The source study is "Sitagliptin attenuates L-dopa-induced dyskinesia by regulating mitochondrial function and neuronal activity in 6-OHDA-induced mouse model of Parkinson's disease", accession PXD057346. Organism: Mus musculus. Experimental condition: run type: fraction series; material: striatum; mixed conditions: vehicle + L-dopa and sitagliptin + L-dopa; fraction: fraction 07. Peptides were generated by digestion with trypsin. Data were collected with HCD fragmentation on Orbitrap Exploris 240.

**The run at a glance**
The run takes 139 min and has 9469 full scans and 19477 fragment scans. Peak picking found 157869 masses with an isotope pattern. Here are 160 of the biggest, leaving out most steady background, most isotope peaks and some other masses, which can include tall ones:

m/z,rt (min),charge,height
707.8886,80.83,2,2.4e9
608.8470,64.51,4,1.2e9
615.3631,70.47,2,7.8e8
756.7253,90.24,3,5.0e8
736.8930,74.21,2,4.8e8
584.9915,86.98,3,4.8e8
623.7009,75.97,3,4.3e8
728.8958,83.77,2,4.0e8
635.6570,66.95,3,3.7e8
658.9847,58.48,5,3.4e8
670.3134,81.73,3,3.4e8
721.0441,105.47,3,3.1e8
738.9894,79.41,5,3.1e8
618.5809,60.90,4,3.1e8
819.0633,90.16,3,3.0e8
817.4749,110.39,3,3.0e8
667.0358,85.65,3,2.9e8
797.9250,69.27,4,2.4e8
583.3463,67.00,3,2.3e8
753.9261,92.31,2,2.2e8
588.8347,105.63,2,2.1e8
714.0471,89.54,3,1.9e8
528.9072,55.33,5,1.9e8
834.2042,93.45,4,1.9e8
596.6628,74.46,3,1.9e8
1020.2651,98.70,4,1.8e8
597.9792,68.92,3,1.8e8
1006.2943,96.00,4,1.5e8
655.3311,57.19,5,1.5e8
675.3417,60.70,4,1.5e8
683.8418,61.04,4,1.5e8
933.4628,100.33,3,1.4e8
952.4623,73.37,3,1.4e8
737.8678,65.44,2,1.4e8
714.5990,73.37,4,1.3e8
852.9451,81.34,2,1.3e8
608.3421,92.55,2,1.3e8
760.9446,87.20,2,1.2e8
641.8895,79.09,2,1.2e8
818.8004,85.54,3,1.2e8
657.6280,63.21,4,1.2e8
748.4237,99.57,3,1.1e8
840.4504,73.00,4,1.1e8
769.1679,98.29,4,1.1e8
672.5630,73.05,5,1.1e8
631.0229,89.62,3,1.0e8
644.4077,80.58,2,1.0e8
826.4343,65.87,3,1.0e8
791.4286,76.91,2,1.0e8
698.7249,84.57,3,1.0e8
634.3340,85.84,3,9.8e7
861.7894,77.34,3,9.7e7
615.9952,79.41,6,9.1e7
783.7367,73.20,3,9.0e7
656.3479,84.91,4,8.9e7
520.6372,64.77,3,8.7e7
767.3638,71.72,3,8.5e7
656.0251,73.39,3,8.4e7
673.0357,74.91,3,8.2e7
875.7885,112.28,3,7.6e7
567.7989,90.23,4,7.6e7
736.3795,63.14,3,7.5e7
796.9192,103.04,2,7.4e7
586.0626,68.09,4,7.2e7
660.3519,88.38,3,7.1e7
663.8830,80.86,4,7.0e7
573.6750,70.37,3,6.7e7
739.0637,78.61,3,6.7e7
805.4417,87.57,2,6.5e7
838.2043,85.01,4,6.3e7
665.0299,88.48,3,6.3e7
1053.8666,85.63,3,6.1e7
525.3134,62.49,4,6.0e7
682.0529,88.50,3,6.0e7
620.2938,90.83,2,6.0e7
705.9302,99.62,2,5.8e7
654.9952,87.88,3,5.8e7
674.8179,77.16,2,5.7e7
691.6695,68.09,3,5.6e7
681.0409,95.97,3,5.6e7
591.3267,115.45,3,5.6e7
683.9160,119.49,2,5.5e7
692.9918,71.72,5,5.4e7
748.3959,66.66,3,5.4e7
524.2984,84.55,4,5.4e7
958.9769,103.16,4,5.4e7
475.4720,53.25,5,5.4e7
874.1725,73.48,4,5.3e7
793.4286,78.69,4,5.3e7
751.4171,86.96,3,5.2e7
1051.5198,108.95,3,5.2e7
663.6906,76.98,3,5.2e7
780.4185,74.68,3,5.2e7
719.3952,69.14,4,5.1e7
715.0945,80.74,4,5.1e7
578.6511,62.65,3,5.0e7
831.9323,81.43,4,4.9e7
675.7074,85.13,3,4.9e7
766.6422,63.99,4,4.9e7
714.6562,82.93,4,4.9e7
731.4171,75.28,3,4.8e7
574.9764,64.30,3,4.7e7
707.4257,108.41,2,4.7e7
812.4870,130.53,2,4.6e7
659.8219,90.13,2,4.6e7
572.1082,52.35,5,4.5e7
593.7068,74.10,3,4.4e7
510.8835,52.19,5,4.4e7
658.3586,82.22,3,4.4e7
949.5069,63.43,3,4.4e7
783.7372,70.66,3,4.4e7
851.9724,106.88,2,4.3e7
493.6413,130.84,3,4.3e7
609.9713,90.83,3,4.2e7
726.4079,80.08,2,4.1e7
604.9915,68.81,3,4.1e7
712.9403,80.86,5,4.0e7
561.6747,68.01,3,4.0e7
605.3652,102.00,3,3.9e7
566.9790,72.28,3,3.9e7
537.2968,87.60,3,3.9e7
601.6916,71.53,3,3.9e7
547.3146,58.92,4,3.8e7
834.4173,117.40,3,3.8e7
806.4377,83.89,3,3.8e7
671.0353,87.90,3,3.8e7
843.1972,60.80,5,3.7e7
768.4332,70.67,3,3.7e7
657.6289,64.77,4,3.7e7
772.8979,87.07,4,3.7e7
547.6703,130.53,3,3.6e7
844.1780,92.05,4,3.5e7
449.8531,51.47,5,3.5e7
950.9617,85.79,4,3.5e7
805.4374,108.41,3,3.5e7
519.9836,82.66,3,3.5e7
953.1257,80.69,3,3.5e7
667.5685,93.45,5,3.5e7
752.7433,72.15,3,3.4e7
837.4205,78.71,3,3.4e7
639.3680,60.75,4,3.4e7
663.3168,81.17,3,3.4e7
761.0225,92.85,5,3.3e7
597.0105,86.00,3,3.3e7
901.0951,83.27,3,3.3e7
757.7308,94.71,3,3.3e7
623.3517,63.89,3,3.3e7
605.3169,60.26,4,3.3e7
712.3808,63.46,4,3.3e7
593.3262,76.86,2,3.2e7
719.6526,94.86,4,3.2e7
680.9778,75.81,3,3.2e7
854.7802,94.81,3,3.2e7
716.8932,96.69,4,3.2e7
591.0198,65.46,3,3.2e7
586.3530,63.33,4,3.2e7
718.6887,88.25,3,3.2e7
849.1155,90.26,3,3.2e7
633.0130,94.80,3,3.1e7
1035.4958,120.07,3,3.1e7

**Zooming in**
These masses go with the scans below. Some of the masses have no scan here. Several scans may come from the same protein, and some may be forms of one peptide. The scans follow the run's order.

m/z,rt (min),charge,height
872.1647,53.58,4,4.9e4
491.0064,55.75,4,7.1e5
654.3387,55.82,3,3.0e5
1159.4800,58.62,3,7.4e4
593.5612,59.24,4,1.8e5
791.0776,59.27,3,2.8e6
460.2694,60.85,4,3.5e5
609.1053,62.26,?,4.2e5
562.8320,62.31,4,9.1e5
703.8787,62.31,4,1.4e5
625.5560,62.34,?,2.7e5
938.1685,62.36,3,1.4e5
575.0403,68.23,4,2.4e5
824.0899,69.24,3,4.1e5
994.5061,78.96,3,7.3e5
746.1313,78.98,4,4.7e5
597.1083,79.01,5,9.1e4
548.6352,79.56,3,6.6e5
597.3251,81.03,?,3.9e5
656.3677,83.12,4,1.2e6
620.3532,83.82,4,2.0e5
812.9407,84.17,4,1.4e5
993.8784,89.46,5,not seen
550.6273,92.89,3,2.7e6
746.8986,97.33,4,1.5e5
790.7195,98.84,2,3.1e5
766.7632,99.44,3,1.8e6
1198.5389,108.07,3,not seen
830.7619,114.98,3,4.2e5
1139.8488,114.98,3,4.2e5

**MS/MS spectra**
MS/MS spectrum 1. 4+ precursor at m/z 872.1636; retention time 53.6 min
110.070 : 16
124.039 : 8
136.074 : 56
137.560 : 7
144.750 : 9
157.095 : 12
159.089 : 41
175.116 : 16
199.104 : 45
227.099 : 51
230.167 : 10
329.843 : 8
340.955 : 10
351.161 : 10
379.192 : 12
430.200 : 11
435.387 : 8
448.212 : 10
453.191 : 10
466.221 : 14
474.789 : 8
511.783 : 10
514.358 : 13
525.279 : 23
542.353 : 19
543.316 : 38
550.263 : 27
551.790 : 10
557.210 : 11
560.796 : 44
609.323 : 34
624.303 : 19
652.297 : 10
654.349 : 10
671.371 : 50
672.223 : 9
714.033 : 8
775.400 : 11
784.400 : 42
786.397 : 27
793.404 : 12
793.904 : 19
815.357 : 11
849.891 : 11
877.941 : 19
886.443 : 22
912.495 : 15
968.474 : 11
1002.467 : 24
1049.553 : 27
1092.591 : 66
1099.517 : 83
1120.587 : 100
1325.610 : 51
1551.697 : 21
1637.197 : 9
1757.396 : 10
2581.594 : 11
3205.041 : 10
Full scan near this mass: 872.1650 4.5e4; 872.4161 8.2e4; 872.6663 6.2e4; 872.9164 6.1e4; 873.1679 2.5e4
ID: (tmt)-RGVPGSEHAPPPSSWYPEPEPSEDQPSALR (90%)
Marked peaks: y1 = 175.116 | y5 = 543.316 | y6 = 671.371 | y7 = 786.397 | y9 = 1002.467 | y10 = 1099.517 | y10²⁺ = 550.263 | y12 = 1325.610 | y14 = 1551.697 | b3 = 542.353 | b7 = 912.495 | b8 = 1049.553 | b8²⁺ = 525.279 | b9 = 1120.587 | b9²⁺ = 560.796 | b10²⁺ = 609.323 | b14²⁺ = 793.404 | b15²⁺ = 886.443 | y6-NH3 = 654.349 | b9-H2O²⁺ = 551.790 | b14-H2O²⁺ = 784.400 | a3 = 514.358 | a9 = 1092.591 | internal GV = 157.095 | internal PE-CO = 199.104 | internal PE = 227.099 | internal PPPS = 379.192 | internal PEPE = 453.191 | internal PPPSS = 466.221 | internal PSEDQ = 557.210 | internal PPPSSW = 652.297 | imm. H = 110.070 | imm. Y = 136.074 | imm. W = 159.089 | tag ion = 230.167 | b14²⁺+i = 793.904

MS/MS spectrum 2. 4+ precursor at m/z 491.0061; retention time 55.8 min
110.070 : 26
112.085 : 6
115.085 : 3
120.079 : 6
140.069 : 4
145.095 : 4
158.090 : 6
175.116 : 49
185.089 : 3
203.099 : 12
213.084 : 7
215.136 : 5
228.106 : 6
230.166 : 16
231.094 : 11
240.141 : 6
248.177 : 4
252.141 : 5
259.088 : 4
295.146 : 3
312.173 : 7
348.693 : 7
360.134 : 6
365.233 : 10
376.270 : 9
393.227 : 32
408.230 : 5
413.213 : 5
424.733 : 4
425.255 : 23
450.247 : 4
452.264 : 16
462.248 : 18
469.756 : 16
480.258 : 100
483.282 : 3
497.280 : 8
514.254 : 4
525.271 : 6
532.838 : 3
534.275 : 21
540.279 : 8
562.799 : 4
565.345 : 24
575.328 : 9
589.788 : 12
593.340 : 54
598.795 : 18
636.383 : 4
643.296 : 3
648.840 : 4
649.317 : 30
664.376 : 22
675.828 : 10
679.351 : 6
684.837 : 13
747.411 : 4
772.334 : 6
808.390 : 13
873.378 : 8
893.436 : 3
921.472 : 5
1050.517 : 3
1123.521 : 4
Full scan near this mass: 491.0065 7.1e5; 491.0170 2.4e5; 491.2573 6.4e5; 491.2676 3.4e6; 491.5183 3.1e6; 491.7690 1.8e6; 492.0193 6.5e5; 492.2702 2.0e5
ID: (tmt)-YSLATEEIERDLHR (99%)
Marked peaks: y1 = 175.116 | y2 = 312.173 | y3 = 425.255 | y4 = 540.279 | y5²⁺ = 348.693 | y6²⁺ = 413.213 | y7²⁺ = 469.756 | y8²⁺ = 534.275 | y9²⁺ = 598.795 | y10²⁺ = 649.317 | y11²⁺ = 684.837 | b1 = 393.227 | b2 = 480.258 | b3 = 593.340 | b4 = 664.376 | y1-NH3 = 158.090 | y2-NH3 = 295.146 | y3-NH3 = 408.230 | y5-NH3 = 679.351 | y6-NH3 = 808.390 | y7-NH3 = 921.472 | y8-NH3 = 1050.517 | y8-H2O²⁺ = 525.271 | y9-H2O²⁺ = 589.788 | y11-H2O²⁺ = 675.828 | b2-H2O = 462.248 | b3-H2O = 575.328 | b5-H2O = 747.411 | a1 = 365.233 | a2 = 452.264 | a3 = 565.345 | a4 = 636.383 | internal TE-CO = 203.099 | internal TE-H2O = 213.084 | internal TE = 231.094 | internal EE = 259.088 | internal TEE = 360.134 | internal IERD = 514.254 | imm. H = 110.070 | imm. R-NH3 = 112.085 | tag ion = 230.166

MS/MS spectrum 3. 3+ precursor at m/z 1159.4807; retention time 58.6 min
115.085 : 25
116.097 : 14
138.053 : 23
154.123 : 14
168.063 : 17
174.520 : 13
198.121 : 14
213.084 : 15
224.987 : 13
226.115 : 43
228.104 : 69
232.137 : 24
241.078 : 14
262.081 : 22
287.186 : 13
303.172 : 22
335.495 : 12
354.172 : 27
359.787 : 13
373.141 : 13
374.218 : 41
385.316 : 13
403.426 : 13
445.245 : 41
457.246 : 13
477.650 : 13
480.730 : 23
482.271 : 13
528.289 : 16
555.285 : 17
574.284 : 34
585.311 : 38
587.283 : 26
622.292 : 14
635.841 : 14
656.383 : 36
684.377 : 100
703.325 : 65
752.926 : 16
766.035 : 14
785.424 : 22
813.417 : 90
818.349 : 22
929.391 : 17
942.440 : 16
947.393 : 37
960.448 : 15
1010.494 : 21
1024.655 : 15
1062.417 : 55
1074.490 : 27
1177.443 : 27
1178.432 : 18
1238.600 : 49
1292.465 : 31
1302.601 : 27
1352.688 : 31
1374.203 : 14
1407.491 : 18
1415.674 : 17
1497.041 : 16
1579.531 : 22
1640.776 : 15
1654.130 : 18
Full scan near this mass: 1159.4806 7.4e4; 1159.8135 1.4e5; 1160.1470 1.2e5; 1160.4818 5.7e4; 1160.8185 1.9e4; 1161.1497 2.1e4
ID: (tmt)-GSPGGVEM(ox)NVELPQQEGDDDDDEDEEAAAGR (99%)
Marked peaks: y2 = 232.137 | y3 = 303.172 | y5 = 445.245 | y6 = 574.284 | y7 = 703.325 | y8 = 818.349 | y9 = 947.393 | y10 = 1062.417 | y11 = 1177.443 | y12 = 1292.465 | y13 = 1407.491 | y15 = 1579.531 | b1 = 287.186 | b2 = 374.218 | b4 = 528.289 | b5 = 585.311 | b6 = 684.377 | b7 = 813.417 | b8 = 960.448 | b9 = 1074.490 | b11 = 1302.601 | b12 = 1415.674 | b14 = 1640.776 | b8-H2O = 942.440 | b9-CH4SO = 1010.494 | b11-CH4SO = 1238.600 | a6 = 656.383 | a7 = 785.424 | internal PQ-CO = 198.121 | internal PQ = 226.115 | internal M(ox)N = 262.081 | internal PQQ = 354.172

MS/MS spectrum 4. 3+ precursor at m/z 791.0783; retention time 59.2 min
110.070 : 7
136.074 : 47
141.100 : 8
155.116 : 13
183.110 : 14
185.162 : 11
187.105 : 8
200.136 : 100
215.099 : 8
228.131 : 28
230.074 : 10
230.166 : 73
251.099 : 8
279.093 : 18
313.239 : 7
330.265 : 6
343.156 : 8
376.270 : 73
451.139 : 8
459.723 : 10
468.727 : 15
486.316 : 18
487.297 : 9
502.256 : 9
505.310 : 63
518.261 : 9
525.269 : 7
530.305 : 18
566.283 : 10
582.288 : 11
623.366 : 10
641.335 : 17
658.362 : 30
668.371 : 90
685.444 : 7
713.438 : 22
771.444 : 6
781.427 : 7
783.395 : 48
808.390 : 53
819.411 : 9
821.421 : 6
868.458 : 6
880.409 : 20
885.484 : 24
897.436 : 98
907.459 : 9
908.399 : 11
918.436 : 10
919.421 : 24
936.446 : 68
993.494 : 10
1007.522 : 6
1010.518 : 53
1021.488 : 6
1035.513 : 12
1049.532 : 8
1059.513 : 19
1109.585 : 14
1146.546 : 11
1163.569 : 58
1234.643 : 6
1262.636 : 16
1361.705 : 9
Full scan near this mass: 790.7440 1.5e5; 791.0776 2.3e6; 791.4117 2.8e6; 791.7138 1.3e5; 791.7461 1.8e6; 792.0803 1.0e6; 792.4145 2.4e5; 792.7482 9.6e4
ID: NIQK(tmt)GDYDVVINDYEK(tmt) (99%)
Marked peaks: y1 = 376.270 | y2 = 505.310 | y3 = 668.371 | y4 = 783.395 | y5 = 897.436 | y6 = 1010.518 | y7 = 1109.585 | b2 = 228.131 | b4 = 713.438 | b6 = 885.484 | b8 = 1163.569 | b8²⁺ = 582.288 | b9 = 1262.636 | b10 = 1361.705 | y2-H2O = 487.297 | y5-NH3 = 880.409 | y6-NH3 = 993.494 | b6-NH3 = 868.458 | b8-NH3 = 1146.546 | a2 = 200.136 | a4 = 685.444 | a9 = 1234.643 | internal DV-CO = 187.105 | internal DV = 215.099 | internal ND = 230.074 | internal DY-CO = 251.099 | internal DY = 279.093 | internal IND = 343.156 | internal GDYD = 451.139 | internal QK(tmt) = 486.316 | internal K(tmt)GD = 530.305 | internal QK(tmt)GD = 658.362 | imm. Y = 136.074 | tag ion = 230.166

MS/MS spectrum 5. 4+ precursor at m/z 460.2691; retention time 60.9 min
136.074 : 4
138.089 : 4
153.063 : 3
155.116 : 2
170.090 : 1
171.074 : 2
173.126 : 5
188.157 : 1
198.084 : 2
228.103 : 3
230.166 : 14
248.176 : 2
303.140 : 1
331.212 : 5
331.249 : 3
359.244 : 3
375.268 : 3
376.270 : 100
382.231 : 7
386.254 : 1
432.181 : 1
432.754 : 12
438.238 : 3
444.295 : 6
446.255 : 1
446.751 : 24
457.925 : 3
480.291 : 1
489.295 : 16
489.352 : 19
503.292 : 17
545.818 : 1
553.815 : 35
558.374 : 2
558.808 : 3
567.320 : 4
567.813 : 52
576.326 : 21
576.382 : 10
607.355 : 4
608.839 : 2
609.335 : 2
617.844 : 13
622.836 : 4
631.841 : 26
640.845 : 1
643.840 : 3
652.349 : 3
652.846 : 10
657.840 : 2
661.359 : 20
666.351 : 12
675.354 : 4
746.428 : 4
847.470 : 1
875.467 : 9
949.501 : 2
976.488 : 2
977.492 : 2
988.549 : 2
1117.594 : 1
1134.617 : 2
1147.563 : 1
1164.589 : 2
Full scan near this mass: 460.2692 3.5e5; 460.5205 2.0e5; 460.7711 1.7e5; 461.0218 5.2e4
ID: (tmt)-TIYRELEQSIK(tmt) (99%)
Marked peaks: y1 = 376.270 | y2 = 489.352 | y3 = 576.382 | b1 = 331.212 | b2 = 444.295 | b3 = 607.355 | b4²⁺ = 382.231 | b5²⁺ = 446.751 | b6²⁺ = 503.292 | b7 = 1134.617 | b7²⁺ = 567.813 | b8²⁺ = 631.841 | b9²⁺ = 675.354 | y1-NH3 = 359.244 | y3-H2O = 558.374 | b4-NH3 = 746.428 | b5-NH3 = 875.467 | b5-NH3²⁺ = 438.238 | b6-NH3 = 988.549 | b7-NH3 = 1117.594 | b7-H2O²⁺ = 558.808 | b8-H2O²⁺ = 622.836 | b9-H2O²⁺ = 666.351 | imm. Y = 136.074 | tag ion = 230.166

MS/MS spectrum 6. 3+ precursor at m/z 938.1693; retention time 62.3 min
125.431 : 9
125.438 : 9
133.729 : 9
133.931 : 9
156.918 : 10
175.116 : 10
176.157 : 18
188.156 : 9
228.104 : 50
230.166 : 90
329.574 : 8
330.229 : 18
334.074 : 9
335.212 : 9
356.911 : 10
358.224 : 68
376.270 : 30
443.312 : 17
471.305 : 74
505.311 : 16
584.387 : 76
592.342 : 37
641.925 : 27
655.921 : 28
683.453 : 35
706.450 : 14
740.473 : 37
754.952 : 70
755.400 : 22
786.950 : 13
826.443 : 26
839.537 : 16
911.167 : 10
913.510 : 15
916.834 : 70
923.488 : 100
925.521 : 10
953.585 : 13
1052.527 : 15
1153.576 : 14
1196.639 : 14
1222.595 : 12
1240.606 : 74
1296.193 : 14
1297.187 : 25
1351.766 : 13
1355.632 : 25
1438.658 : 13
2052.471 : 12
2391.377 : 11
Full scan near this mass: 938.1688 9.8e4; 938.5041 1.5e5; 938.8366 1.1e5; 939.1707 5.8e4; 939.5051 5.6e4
ID: (tmt)-QLIVGVNK(tmt)M(ox)DSTEPAYSEK(tmt) (99%)
Marked peaks: y1 = 376.270 | y2 = 505.311 | y3 = 592.342 | y4 = 755.400 | y5 = 826.443 | y6 = 923.488 | y7 = 1052.527 | y8 = 1153.576 | y9 = 1240.606 | y10 = 1355.632 | b1 = 358.224 | b2 = 471.305 | b3 = 584.387 | b4 = 683.453 | b5 = 740.473 | b6 = 839.537 | b7 = 953.585 | b8²⁺ = 655.921 | b10²⁺ = 786.950 | y9-H2O = 1222.595 | y11-CH4SO = 1438.658 | a1 = 330.229 | a2 = 443.312 | parent-CH4SO³⁺ = 916.834 | tag ion = 230.166

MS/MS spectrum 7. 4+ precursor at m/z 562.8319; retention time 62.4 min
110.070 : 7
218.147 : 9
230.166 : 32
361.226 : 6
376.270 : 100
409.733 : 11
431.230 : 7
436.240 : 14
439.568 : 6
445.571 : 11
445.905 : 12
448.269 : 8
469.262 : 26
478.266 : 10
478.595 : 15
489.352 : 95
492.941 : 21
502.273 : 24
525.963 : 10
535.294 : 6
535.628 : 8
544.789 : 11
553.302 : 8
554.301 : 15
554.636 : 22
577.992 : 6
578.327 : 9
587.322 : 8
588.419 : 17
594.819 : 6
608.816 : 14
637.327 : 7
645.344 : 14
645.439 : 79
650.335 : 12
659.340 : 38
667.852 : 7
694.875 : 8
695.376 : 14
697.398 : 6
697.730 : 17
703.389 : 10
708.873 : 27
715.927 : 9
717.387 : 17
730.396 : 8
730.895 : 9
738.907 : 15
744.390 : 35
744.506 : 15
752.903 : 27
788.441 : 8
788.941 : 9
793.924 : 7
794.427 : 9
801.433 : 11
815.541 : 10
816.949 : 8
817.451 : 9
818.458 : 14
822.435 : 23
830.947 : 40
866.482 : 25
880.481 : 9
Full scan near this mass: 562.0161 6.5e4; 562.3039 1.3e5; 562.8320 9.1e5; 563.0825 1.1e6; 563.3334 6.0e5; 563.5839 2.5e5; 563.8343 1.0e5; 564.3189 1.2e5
ID: (tmt)-FAVRDMRQTVAVGVIK(tmt) (99%)
Marked peaks: y1 = 376.270 | y2 = 489.352 | y3 = 588.419 | y4 = 645.439 | y5 = 744.506 | y6 = 815.541 | y11²⁺ = 715.927 | b2 = 448.269 | b5 = 818.458 | b5²⁺ = 409.733 | b7²⁺ = 553.302 | b9²⁺ = 667.852 | b9³⁺ = 445.571 | b10²⁺ = 717.387 | b10³⁺ = 478.595 | b11²⁺ = 752.903 | b11³⁺ = 502.273 | b12³⁺ = 535.294 | b13²⁺ = 830.947 | b13³⁺ = 554.301 | b14²⁺ = 880.481 | b14³⁺ = 587.322 | b5-NH3 = 801.433 | b7-NH3²⁺ = 544.789 | b8-NH3²⁺ = 608.816 | b9-NH3²⁺ = 659.340 | b10-NH3²⁺ = 708.873 | b11-NH3²⁺ = 744.390 | b12-NH3²⁺ = 793.924 | b13-NH3²⁺ = 822.435 | tag ion = 230.166 | b9³⁺+i = 445.905 | b12³⁺+i = 535.628 | b13³⁺+i = 554.636 | b12-NH3²⁺+i = 794.427

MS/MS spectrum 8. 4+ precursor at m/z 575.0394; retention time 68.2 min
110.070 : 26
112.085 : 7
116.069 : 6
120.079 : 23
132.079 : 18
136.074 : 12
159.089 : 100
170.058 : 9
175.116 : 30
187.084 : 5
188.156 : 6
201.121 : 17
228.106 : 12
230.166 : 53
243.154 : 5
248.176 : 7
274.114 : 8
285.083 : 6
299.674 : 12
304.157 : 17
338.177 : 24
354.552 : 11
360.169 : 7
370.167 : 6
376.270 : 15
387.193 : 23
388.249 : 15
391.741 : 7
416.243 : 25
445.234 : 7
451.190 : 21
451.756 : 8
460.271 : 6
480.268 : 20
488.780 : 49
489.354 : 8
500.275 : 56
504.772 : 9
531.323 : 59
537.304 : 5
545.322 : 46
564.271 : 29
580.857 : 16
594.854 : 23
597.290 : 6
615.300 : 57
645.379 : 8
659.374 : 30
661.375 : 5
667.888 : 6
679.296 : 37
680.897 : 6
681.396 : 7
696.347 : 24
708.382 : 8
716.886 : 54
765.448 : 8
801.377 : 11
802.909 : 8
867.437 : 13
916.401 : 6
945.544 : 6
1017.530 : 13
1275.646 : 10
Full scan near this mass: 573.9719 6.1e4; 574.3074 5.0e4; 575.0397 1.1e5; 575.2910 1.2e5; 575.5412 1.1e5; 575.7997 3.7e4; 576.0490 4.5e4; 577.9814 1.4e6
ID: (tmt)-WPIRHGIVEDWDLM(ox)ER (99%)
Marked peaks: y1 = 175.116 | y2 = 304.157 | y3 = 451.190 | y4 = 564.271 | y5 = 679.296 | b1 = 416.243 | b4²⁺ = 391.741 | b5²⁺ = 460.271 | b6²⁺ = 488.780 | b7²⁺ = 545.322 | b8²⁺ = 594.854 | b9²⁺ = 659.374 | b10²⁺ = 716.886 | b12²⁺ = 867.437 | y3-CH4SO = 387.193 | y4-CH4SO = 500.275 | y5-CH4SO = 615.300 | y6-CH4SO = 801.377 | y7-CH4SO = 916.401 | b4-NH3 = 765.448 | b5-NH3²⁺ = 451.756 | b6-NH3²⁺ = 480.268 | a1 = 388.249 | imm. H = 110.070 | imm. R-NH3 = 112.085 | imm. W = 159.089 | tag ion = 230.166

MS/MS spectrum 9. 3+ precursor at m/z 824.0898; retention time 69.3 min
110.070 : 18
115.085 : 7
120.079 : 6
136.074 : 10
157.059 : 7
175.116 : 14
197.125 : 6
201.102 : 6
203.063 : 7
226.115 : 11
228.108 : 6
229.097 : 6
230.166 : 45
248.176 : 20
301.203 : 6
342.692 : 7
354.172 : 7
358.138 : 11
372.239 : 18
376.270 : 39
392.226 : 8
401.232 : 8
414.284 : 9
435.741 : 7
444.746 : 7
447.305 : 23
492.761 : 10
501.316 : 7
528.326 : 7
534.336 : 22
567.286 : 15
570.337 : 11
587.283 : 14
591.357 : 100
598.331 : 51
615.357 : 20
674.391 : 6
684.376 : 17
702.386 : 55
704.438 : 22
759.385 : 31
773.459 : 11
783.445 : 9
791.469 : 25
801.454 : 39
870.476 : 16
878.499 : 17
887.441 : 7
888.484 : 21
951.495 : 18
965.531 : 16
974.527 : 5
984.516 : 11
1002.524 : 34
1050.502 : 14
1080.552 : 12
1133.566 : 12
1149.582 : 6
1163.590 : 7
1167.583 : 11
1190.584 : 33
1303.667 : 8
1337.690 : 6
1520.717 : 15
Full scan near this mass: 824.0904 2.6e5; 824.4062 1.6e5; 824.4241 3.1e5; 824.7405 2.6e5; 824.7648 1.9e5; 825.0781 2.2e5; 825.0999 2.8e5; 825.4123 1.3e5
ID: (tmt)-ALSNSVSNMGLSDSSSLGSAK(tmt) (99%)
Marked peaks: y1 = 376.270 | y2 = 447.305 | y3 = 534.336 | y4 = 591.357 | y5 = 704.438 | y6 = 791.469 | y7 = 878.499 | y8 = 965.531 | y9 = 1080.552 | y10 = 1167.583 | y12 = 1337.690 | b1 = 301.203 | b2 = 414.284 | b3 = 501.316 | b4 = 615.357 | b5 = 702.386 | b6 = 801.454 | b7 = 888.484 | b8 = 1002.524 | b9 = 1133.566 | b10 = 1190.584 | b11 = 1303.667 | y6-H2O = 773.459 | y10-H2O = 1149.582 | b4-NH3 = 598.331 | b5-H2O = 684.376 | b6-H2O = 783.445 | b7-H2O = 870.476 | b8-H2O = 984.516 | a5 = 674.391 | a8 = 974.527 | internal SD = 203.063 | tag ion = 230.166

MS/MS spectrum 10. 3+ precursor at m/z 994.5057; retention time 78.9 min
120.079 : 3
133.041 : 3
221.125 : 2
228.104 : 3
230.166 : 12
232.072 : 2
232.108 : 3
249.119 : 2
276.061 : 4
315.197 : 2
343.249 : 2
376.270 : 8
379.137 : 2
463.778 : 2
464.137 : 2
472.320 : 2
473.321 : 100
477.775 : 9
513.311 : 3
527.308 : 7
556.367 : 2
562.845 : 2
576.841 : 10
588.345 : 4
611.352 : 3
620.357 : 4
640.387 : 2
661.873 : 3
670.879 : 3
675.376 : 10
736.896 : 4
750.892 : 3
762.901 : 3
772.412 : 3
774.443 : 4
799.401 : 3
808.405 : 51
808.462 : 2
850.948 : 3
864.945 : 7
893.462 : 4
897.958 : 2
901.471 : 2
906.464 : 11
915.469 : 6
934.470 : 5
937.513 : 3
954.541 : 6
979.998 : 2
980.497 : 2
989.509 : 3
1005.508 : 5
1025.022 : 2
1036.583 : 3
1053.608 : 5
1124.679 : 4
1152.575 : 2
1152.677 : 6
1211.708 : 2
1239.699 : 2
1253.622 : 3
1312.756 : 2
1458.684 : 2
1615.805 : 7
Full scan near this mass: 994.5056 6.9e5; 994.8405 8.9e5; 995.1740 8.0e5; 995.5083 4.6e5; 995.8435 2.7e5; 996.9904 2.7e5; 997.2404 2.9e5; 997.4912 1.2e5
ID: (tmt)-LGRTPAEVVSTC(cam)DITFAC(cam)VSDPK(tmt) (99%)
Marked peaks: y1 = 376.270 | y2 = 473.321 | y3 = 588.345 | y4 = 675.376 | y5 = 774.443 | y6 = 934.470 | y7 = 1005.508 | y8 = 1152.575 | y9 = 1253.622 | b1 = 343.249 | b3 = 556.367 | b7 = 954.541 | b7²⁺ = 477.775 | b8 = 1053.608 | b8²⁺ = 527.308 | b9 = 1152.677 | b9²⁺ = 576.841 | b10 = 1239.699 | b10²⁺ = 620.357 | b11²⁺ = 670.879 | b12²⁺ = 750.892 | b13 = 1615.805 | b13²⁺ = 808.405 | b14²⁺ = 864.945 | b15²⁺ = 915.469 | b4-NH3 = 640.387 | b7-NH3 = 937.513 | b8-NH3 = 1036.583 | b10-H2O²⁺ = 611.352 | b11-H2O²⁺ = 661.873 | b13-H2O²⁺ = 799.401 | b15-H2O²⁺ = 906.464 | b16-H2O²⁺ = 979.998 | b16-NH3²⁺ = 980.497 | a9 = 1124.679 | a10 = 1211.708 | internal TF-CO = 221.125 | internal AC(cam) = 232.072 | internal TF = 249.119 | internal C(cam)D = 276.061 | internal FAC(cam) = 379.137 | internal STC(cam)D = 464.137 | imm. F = 120.079 | imm. C(cam) = 133.041 | tag ion = 230.166

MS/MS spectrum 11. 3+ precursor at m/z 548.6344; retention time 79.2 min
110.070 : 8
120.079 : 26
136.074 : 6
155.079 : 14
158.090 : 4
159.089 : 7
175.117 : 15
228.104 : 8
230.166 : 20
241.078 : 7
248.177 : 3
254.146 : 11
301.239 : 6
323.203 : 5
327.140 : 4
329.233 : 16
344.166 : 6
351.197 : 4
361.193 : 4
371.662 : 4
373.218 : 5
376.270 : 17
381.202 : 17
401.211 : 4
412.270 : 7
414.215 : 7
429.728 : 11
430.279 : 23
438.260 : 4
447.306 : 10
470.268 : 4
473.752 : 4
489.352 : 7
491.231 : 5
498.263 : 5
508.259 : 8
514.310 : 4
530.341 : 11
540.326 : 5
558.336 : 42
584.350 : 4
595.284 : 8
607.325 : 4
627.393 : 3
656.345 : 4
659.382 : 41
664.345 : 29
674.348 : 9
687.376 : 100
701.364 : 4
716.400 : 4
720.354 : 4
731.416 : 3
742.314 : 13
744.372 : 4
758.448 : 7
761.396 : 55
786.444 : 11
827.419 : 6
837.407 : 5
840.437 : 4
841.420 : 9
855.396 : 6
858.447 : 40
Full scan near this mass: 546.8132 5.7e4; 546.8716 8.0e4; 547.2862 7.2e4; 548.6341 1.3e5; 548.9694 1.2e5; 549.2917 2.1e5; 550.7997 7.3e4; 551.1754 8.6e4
ID: (tmt)-VTQEVPPGVFWR (99%)
Marked peaks: y1 = 175.117 | y2 = 361.193 | y3 = 508.259 | y4 = 607.325 | y5 = 664.345 | y6 = 761.396 | y6²⁺ = 381.202 | y7 = 858.447 | y7²⁺ = 429.728 | b1 = 329.233 | b2 = 430.279 | b3 = 558.336 | b4 = 687.376 | b5 = 786.444 | y1-NH3 = 158.090 | y2-NH3 = 344.166 | y3-NH3 = 491.231 | y6-NH3 = 744.372 | y7-NH3 = 841.420 | b2-H2O = 412.270 | b3-H2O = 540.326 | a1 = 301.239 | a3 = 530.341 | a4 = 659.382 | a5 = 758.448 | internal PG = 155.079 | internal PGV = 254.146 | internal VPPG = 351.197 | internal PGVF = 401.211 | internal PPGVF = 498.263 | imm. F = 120.079 | imm. W = 159.089 | tag ion = 230.166

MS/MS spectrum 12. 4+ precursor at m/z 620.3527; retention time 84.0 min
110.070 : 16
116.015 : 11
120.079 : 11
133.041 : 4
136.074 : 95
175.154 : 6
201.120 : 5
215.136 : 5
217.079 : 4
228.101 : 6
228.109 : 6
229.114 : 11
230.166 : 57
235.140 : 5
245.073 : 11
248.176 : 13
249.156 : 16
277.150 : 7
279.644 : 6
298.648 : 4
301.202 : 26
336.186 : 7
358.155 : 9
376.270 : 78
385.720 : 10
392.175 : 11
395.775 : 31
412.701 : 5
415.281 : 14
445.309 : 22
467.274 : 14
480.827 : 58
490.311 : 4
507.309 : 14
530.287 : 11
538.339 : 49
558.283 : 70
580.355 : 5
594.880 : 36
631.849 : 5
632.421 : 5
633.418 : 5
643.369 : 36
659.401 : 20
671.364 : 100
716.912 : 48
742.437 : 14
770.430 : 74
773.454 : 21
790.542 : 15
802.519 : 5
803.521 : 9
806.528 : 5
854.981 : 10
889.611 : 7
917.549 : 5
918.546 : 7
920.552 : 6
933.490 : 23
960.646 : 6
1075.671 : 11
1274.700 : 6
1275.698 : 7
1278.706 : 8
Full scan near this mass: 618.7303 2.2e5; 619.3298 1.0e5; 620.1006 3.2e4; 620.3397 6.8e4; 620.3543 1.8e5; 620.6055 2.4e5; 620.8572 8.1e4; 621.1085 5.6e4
ID: (tmt)-APC(cam)IVYIDEIDAVGK(tmt)K(tmt) (99%)
Marked peaks: y1 = 376.270 | y3 = 790.542 | y3²⁺ = 395.775 | y4 = 889.611 | y4²⁺ = 445.309 | y5 = 960.646 | y5²⁺ = 480.827 | y6 = 1075.671 | y6²⁺ = 538.339 | y7²⁺ = 594.880 | y8²⁺ = 659.401 | y9²⁺ = 716.912 | y10²⁺ = 773.454 | y11²⁺ = 854.981 | b1 = 301.202 | b3 = 558.283 | b4 = 671.364 | b5 = 770.430 | b6 = 933.490 | a3 = 530.287 | a4 = 643.369 | a5 = 742.437 | internal ID-CO = 201.120 | internal DE-CO = 217.079 | internal ID = 229.114 | internal DE = 245.073 | internal YI-CO = 249.156 | internal YI = 277.150 | internal IDE = 358.155 | internal YID = 392.175 | internal GK(tmt) = 415.281 | imm. C(cam) = 133.041 | imm. Y = 136.074 | tag ion = 230.166

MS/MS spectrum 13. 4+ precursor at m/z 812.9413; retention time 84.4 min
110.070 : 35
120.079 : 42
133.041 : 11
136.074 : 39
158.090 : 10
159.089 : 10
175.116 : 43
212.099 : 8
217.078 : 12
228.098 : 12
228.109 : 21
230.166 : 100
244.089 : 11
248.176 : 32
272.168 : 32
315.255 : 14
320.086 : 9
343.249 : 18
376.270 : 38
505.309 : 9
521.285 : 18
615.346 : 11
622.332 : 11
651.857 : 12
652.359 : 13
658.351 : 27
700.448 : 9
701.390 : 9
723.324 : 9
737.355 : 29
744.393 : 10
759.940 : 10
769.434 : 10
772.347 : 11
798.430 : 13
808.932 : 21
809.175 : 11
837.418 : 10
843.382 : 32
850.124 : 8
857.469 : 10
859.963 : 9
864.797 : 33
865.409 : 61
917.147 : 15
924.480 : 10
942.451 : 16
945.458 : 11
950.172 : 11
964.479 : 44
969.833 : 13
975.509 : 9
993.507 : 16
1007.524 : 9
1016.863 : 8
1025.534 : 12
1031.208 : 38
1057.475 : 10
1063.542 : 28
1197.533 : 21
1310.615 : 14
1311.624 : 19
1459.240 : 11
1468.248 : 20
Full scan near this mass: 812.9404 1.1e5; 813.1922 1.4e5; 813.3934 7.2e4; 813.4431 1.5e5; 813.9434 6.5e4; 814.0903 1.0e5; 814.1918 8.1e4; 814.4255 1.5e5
ID: (tmt)-LEADGTEK(tmt)VEGSMTQK(tmt)LENVLNR (90%)
Marked peaks: y1 = 175.116 | y5 = 615.346 | y6 = 744.393 | y7 = 857.469 | y13²⁺ = 859.963 | y14²⁺ = 924.480 | b1 = 343.249 | b4 = 658.351 | b7 = 945.458 | b8²⁺ = 651.857 | b9²⁺ = 701.390 | b22³⁺ = 1025.534 | y1-NH3 = 158.090 | a1 = 315.255 | tag ion = 230.166 | b8²⁺+i = 652.359

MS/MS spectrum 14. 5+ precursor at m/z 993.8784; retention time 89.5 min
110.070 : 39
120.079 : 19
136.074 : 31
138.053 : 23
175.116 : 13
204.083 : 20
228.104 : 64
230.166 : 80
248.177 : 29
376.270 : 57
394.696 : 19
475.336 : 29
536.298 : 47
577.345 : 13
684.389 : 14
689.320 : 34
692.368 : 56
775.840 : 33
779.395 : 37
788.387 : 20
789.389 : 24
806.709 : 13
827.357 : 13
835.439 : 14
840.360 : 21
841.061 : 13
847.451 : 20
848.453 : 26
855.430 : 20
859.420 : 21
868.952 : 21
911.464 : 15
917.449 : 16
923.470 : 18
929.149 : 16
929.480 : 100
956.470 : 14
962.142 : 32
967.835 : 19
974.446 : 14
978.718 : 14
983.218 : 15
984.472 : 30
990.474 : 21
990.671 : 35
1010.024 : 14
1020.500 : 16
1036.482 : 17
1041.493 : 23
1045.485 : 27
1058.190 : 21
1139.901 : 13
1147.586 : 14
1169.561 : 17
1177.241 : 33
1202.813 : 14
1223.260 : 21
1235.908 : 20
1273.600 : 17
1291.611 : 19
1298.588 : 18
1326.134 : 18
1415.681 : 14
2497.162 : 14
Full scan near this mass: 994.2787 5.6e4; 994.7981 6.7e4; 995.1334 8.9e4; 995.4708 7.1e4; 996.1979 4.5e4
ID: (tmt)-ALYDYEGQEHDELSFK(tmt)AGDELTK(tmt)IEDEDEQGWC(cam)K(tmt) with an M+1 precursor (90%)
Marked peaks: y1 = 376.270 | y2 = 536.298 | y4 = 779.395 | y6 = 1036.482 | y21³⁺ = 1058.190 | y24³⁺ = 1177.241 | b3 = 577.345 | b4 = 692.368 | b5 = 855.430 | b6 = 984.472 | b7 = 1041.493 | b9 = 1298.588 | b11²⁺ = 775.840 | b12²⁺ = 840.360 | b24³⁺ = 1147.586 | imm. H = 110.070 | imm. F = 120.079 | imm. Y = 136.074 | tag ion = 230.166

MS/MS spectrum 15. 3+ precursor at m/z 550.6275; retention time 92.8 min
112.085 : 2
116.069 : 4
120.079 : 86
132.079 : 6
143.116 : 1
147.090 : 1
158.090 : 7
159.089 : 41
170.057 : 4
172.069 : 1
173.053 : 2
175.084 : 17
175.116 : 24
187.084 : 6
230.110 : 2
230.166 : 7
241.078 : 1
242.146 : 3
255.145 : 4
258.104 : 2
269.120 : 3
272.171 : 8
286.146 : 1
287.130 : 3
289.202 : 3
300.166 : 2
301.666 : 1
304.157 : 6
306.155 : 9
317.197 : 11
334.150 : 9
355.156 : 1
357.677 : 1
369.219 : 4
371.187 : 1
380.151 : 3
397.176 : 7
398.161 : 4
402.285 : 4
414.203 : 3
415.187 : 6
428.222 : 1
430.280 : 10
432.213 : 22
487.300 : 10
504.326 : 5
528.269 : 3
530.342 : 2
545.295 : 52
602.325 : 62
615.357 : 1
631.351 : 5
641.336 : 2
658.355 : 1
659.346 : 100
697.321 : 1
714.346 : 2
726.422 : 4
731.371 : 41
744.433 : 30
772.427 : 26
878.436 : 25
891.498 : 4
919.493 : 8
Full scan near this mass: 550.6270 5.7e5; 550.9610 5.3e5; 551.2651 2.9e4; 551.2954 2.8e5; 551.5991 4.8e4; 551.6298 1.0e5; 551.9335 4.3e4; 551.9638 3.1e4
ID: (tmt)-SLGDGIFWIQER (99%)
Marked peaks: y1 = 175.116 | y2 = 304.157 | y3 = 432.213 | y4 = 545.295 | y5 = 731.371 | y6 = 878.436 | b1 = 317.197 | b2 = 430.280 | b3 = 487.300 | b4 = 602.325 | b5 = 659.346 | b6 = 772.427 | b7 = 919.493 | y1-NH3 = 158.090 | y2-H2O = 286.146 | y2-NH3 = 287.130 | y3-H2O = 414.203 | y3-NH3 = 415.187 | y4-NH3 = 528.269 | y5-NH3 = 714.346 | y5-NH3²⁺ = 357.677 | b5-H2O = 641.336 | a1 = 289.202 | a2 = 402.285 | a5 = 631.351 | a6 = 744.433 | a7 = 891.498 | internal GD = 173.053 | internal QE-CO = 230.110 | internal IQ = 242.146 | internal QE = 258.104 | internal WI-CO = 272.171 | internal WI = 300.166 | internal FW-CO = 306.155 | internal FW = 334.150 | internal IQE = 371.187 | internal WIQ = 428.222 | imm. R-NH3 = 112.085 | imm. F = 120.079 | imm. W = 159.089 | tag ion = 230.166

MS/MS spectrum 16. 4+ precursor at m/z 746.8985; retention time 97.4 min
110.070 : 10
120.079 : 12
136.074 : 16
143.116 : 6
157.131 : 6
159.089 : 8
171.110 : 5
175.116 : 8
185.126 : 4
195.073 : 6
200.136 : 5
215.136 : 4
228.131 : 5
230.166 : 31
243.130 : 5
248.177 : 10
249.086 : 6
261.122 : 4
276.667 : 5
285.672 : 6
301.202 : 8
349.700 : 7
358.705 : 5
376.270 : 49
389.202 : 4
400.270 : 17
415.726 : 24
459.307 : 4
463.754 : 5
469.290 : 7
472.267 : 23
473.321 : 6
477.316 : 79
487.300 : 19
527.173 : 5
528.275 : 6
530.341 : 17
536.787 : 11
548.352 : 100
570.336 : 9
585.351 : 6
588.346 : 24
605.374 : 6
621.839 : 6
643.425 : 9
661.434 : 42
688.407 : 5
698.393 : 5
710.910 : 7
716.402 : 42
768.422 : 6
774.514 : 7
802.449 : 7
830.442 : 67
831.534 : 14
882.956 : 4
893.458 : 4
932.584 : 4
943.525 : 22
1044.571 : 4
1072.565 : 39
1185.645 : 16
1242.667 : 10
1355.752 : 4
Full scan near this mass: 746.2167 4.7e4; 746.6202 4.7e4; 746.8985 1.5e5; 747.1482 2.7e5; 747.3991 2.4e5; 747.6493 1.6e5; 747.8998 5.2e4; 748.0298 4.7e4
ID: (tmt)-AVSTQNLELGLM(ox)TYDGNTGLLATK(tmt) (99%)
Marked peaks: y1 = 376.270 | y2 = 477.316 | y3 = 548.352 | y4 = 661.434 | y5 = 774.514 | y6 = 831.534 | y7 = 932.584 | b1 = 301.202 | b2 = 400.270 | b3 = 487.300 | b4 = 588.346 | b5 = 716.402 | b6 = 830.442 | b7 = 943.525 | b8 = 1072.565 | b9 = 1185.645 | b10 = 1242.667 | b11 = 1355.752 | y3-H2O = 530.341 | y4-H2O = 643.425 | b3-H2O = 469.290 | b4-H2O = 570.336 | b5-H2O = 698.393 | a3 = 459.307 | a5 = 688.407 | a6 = 802.449 | a8 = 1044.571 | internal LG-CO = 143.116 | internal LA-CO = 157.131 | internal LG = 171.110 | internal LA = 185.126 | internal NL-CO = 200.136 | internal LE-CO = 215.136 | internal NL = 228.131 | internal LE = 243.130 | internal M(ox)T = 249.086 | internal LM(ox) = 261.122 | internal M(ox)TYD = 527.173 | imm. Y = 136.074 | tag ion = 230.166

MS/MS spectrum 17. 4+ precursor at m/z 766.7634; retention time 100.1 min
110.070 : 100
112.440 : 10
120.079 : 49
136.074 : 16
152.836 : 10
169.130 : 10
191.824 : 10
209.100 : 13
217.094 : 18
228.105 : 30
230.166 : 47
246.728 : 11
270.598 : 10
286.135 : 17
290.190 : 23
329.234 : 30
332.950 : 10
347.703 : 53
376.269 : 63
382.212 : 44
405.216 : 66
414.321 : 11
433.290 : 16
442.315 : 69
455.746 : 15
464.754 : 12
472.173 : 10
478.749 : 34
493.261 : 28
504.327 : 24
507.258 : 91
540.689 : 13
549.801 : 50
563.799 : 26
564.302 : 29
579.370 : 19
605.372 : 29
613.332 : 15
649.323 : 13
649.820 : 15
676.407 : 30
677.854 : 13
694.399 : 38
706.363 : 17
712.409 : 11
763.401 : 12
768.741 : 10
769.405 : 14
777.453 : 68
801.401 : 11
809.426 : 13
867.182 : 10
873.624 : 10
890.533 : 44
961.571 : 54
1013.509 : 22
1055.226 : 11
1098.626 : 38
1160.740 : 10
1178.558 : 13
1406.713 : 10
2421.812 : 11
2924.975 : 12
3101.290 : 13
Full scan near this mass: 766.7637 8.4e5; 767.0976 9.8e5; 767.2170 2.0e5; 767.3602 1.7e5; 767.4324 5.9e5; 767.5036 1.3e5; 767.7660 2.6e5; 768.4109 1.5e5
ID: none found

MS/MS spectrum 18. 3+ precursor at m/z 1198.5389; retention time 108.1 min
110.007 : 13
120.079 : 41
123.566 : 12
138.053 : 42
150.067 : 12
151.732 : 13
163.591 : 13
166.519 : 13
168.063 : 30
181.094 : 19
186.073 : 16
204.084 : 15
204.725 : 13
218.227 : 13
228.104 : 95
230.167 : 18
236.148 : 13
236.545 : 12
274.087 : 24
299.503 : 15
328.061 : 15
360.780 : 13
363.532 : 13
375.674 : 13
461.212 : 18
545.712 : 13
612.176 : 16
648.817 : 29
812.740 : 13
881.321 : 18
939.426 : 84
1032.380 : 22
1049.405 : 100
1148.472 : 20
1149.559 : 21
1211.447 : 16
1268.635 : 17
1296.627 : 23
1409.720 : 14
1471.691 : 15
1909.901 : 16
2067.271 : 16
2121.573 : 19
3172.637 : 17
ID: (tmt)-YSWSGEPLFLSC(cam)PTFEVSEVPAC(cam)SGC(cam)GGQR (60%) / something else (40%)
Marked peaks: y8 = 881.321 | y10 = 1049.405 | y11 = 1148.472 | b6 = 939.426 | b8 = 1149.559 | b9 = 1296.627 | y10-NH3 = 1032.380 | a9 = 1268.635 | imm. F = 120.079 | tag ion = 230.167

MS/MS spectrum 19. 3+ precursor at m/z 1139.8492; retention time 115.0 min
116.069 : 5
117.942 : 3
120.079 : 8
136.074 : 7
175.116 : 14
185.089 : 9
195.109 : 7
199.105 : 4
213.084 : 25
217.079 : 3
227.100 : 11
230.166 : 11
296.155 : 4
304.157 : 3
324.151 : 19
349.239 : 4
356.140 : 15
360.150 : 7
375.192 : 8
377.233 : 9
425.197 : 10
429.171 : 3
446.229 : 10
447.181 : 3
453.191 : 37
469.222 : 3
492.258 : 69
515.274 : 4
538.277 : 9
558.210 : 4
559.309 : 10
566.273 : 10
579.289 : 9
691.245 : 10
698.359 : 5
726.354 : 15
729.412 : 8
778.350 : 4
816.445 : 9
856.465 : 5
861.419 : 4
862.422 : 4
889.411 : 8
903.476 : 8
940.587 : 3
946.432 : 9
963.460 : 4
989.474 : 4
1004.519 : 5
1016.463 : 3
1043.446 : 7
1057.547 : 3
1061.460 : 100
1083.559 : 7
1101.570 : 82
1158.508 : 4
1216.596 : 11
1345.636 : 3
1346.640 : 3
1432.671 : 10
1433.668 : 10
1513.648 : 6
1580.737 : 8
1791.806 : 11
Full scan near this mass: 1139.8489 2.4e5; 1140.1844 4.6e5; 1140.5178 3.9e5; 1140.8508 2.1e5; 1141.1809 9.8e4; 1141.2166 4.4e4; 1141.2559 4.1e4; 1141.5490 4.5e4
ID: (tmt)-FN(deam)SFYGDPPEELPDFSEDPTSSGLLAAER (99%)
Marked peaks: y1 = 175.116 | y2 = 304.157 | y3 = 375.192 | y4 = 446.229 | y5 = 559.309 | y7 = 729.412 | y8 = 816.445 | y9 = 903.476 | y10 = 1004.519 | y11 = 1101.570 | y12 = 1216.596 | y13 = 1345.636 | y14 = 1432.671 | y17 = 1791.806 | b1 = 377.233 | b2 = 492.258 | b3 = 579.289 | b4 = 726.354 | b5 = 889.411 | b6 = 946.432 | b7 = 1061.460 | b8 = 1158.508 | b11 = 1513.648 | y11-H2O = 1083.559 | b7-H2O = 1043.446 | a1 = 349.239 | a4 = 698.359 | a5 = 861.419 | internal DP-CO = 185.089 | internal PP = 195.109 | internal PT = 199.105 | internal DP = 213.084 | internal SE = 217.079 | internal PE = 227.100 | internal PPE = 324.151 | internal PEE = 356.140 | internal PDF = 360.150 | internal PDFS = 447.181 | internal PPEE = 453.191 | internal PEEL = 469.222 | internal PPEEL = 566.273 | internal PDFSED = 691.245 | imm. F = 120.079 | imm. Y = 136.074 | tag ion = 230.166 | a5+i = 862.422 | y13+i = 1346.640 | y14+i = 1433.668

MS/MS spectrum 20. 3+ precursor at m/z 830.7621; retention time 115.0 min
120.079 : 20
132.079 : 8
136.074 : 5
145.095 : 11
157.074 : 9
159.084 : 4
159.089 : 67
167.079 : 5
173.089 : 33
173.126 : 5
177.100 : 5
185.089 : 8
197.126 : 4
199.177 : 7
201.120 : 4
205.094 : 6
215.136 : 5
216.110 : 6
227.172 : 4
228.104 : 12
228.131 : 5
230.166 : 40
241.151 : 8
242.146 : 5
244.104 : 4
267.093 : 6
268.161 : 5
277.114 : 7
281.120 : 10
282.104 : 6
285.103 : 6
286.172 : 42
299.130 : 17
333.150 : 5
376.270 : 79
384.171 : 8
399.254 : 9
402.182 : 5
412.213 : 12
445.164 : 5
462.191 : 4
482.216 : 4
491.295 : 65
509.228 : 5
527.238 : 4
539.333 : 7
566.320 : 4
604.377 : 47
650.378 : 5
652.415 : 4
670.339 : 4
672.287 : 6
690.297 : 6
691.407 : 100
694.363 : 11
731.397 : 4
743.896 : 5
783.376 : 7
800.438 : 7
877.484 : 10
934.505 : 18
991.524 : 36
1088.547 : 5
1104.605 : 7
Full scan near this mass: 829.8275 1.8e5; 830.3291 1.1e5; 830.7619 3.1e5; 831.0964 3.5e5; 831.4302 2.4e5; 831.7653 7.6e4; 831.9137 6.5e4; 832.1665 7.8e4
ID: TALLQGFELDPSNLGGWSLDK(tmt) (99%)
Marked peaks: y1 = 376.270 | y2 = 491.295 | y3 = 604.377 | y4 = 691.407 | y5 = 877.484 | y6 = 934.505 | y7 = 991.524 | y8 = 1104.605 | b2 = 173.089 | b3 = 286.172 | b4 = 399.254 | b7 = 731.397 | b10 = 1088.547 | b3-H2O = 268.161 | b6-H2O = 566.320 | a2 = 145.095 | internal PS-H2O = 167.079 | internal SL-CO = 173.126 | internal GF-CO = 177.100 | internal PS = 185.089 | internal LL-CO = 199.177 | internal SL = 201.120 | internal GF = 205.094 | internal GW-CO = 216.110 | internal LL = 227.172 | internal NL = 228.131 | internal LQ = 242.146 | internal GW = 244.104 | internal FE = 277.114 | internal PSN-H2O = 281.120 | internal PSN = 299.130 | internal QGF = 333.150 | internal PSNL = 412.213 | internal QGFE = 462.191 | imm. F = 120.079 | imm. W = 159.089 | tag ion = 230.166

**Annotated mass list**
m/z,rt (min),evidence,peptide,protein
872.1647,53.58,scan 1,(tmt)-RGVPGSEHAPPPSSWYPEPEPSEDQPSALR,Borcs6
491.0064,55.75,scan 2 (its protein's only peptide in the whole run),(tmt)-YSLATEEIERDLHR,Tbc1d9b (rests on one peptide)
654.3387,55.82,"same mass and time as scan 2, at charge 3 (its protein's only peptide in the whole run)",(tmt)-YSLATEEIERDLHR,Tbc1d9b (rests on one peptide)
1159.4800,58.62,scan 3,(tmt)-GSPGGVEM(ox)NVELPQQEGDDDDDEDEEAAAGR,Borcs6
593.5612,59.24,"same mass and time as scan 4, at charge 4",NIQK(tmt)GDYDVVINDYEK(tmt),Exoc2
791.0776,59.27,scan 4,NIQK(tmt)GDYDVVINDYEK(tmt),Exoc2
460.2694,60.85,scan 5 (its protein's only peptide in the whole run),(tmt)-TIYRELEQSIK(tmt),Pacsin2 (rests on one peptide)
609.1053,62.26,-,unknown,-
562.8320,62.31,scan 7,(tmt)-FAVRDMRQTVAVGVIK(tmt),Eef1a2 (or a close relative)
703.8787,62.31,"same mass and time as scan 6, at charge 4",(tmt)-QLIVGVNK(tmt)M(ox)DSTEPAYSEK(tmt),Eef1a2
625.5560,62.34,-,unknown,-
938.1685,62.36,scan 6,(tmt)-QLIVGVNK(tmt)M(ox)DSTEPAYSEK(tmt),Eef1a2
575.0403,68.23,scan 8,(tmt)-WPIRHGIVEDWDLM(ox)ER,Actr3 (or a close relative)
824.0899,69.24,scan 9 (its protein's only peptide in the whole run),(tmt)-ALSNSVSNMGLSDSSSLGSAK(tmt),Foxo3 (rests on one peptide)
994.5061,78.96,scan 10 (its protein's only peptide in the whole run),(tmt)-LGRTPAEVVSTC(cam)DITFAC(cam)VSDPK(tmt),Glyr1 (rests on one peptide)
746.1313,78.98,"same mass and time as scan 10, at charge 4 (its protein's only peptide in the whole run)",(tmt)-LGRTPAEVVSTC(cam)DITFAC(cam)VSDPK(tmt),Glyr1 (rests on one peptide)
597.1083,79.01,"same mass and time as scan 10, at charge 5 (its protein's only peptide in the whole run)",(tmt)-LGRTPAEVVSTC(cam)DITFAC(cam)VSDPK(tmt),Glyr1 (rests on one peptide)
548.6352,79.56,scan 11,(tmt)-VTQEVPPGVFWR,Tenm2
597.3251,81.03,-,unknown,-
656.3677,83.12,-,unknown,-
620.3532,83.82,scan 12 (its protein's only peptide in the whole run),(tmt)-APC(cam)IVYIDEIDAVGK(tmt)K(tmt),Spg7 (rests on one peptide)
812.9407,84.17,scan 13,(tmt)-LEADGTEK(tmt)VEGSMTQK(tmt)LENVLNR,Exoc2
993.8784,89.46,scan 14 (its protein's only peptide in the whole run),(tmt)-ALYDYEGQEHDELSFK(tmt)AGDELTK(tmt)IEDEDEQGWC(cam)K(tmt) with an M+1 precursor,Pacsin2 (rests on one peptide)
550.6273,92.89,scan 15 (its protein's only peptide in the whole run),(tmt)-SLGDGIFWIQER,Mblac2 (rests on one peptide)
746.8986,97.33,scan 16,(tmt)-AVSTQNLELGLM(ox)TYDGNTGLLATK(tmt),Tenm2
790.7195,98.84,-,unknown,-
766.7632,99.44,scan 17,unknown,-
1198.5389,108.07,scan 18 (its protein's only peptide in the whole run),(tmt)-YSWSGEPLFLSC(cam)PTFEVSEVPAC(cam)SGC(cam)GGQR (uncertain),"Pdcd2l, if the peptide is right (rests on one peptide)"
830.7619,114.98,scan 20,TALLQGFELDPSNLGGWSLDK(tmt),Tenm2
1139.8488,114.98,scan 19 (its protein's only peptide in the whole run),(tmt)-FN(deam)SFYGDPPEELPDFSEDPTSSGLLAAER,Cask (rests on one peptide)

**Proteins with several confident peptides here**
- Scans 1 and 3: 2 peptides of BLOC-1-related complex subunit 6 (Borcs6, Q9D6W8). These scans cover residues 95-124 and 129-159 of its 360 residues.
- Scans 4 and 13: 2 peptides of Exocyst complex component 2 (Exoc2, Q9D4H1). These scans cover residues 226-248 and 293-308 of its 924 residues.
- Scans 5 and 14: 2 peptides of Protein kinase C and casein kinase substrate in neurons protein 2 (Pacsin2, Q9WVE8). These scans cover residues 265-275 and 433-466 of its 486 residues.
- Scans 6 and 7: 2 peptides of Elongation factor 1-alpha 2 (Eef1a2, P62631). These scans cover residues 147-165 and 424-439 of its 463 residues. 1 of the peptides could also come from a close relative.
- Scans 11, 16 and 20: 3 peptides of Teneurin-2 (Tenm2, Q9WTS5). These scans cover residues 457-468, 1153-1173 and 1659-1682 of its 2764 residues.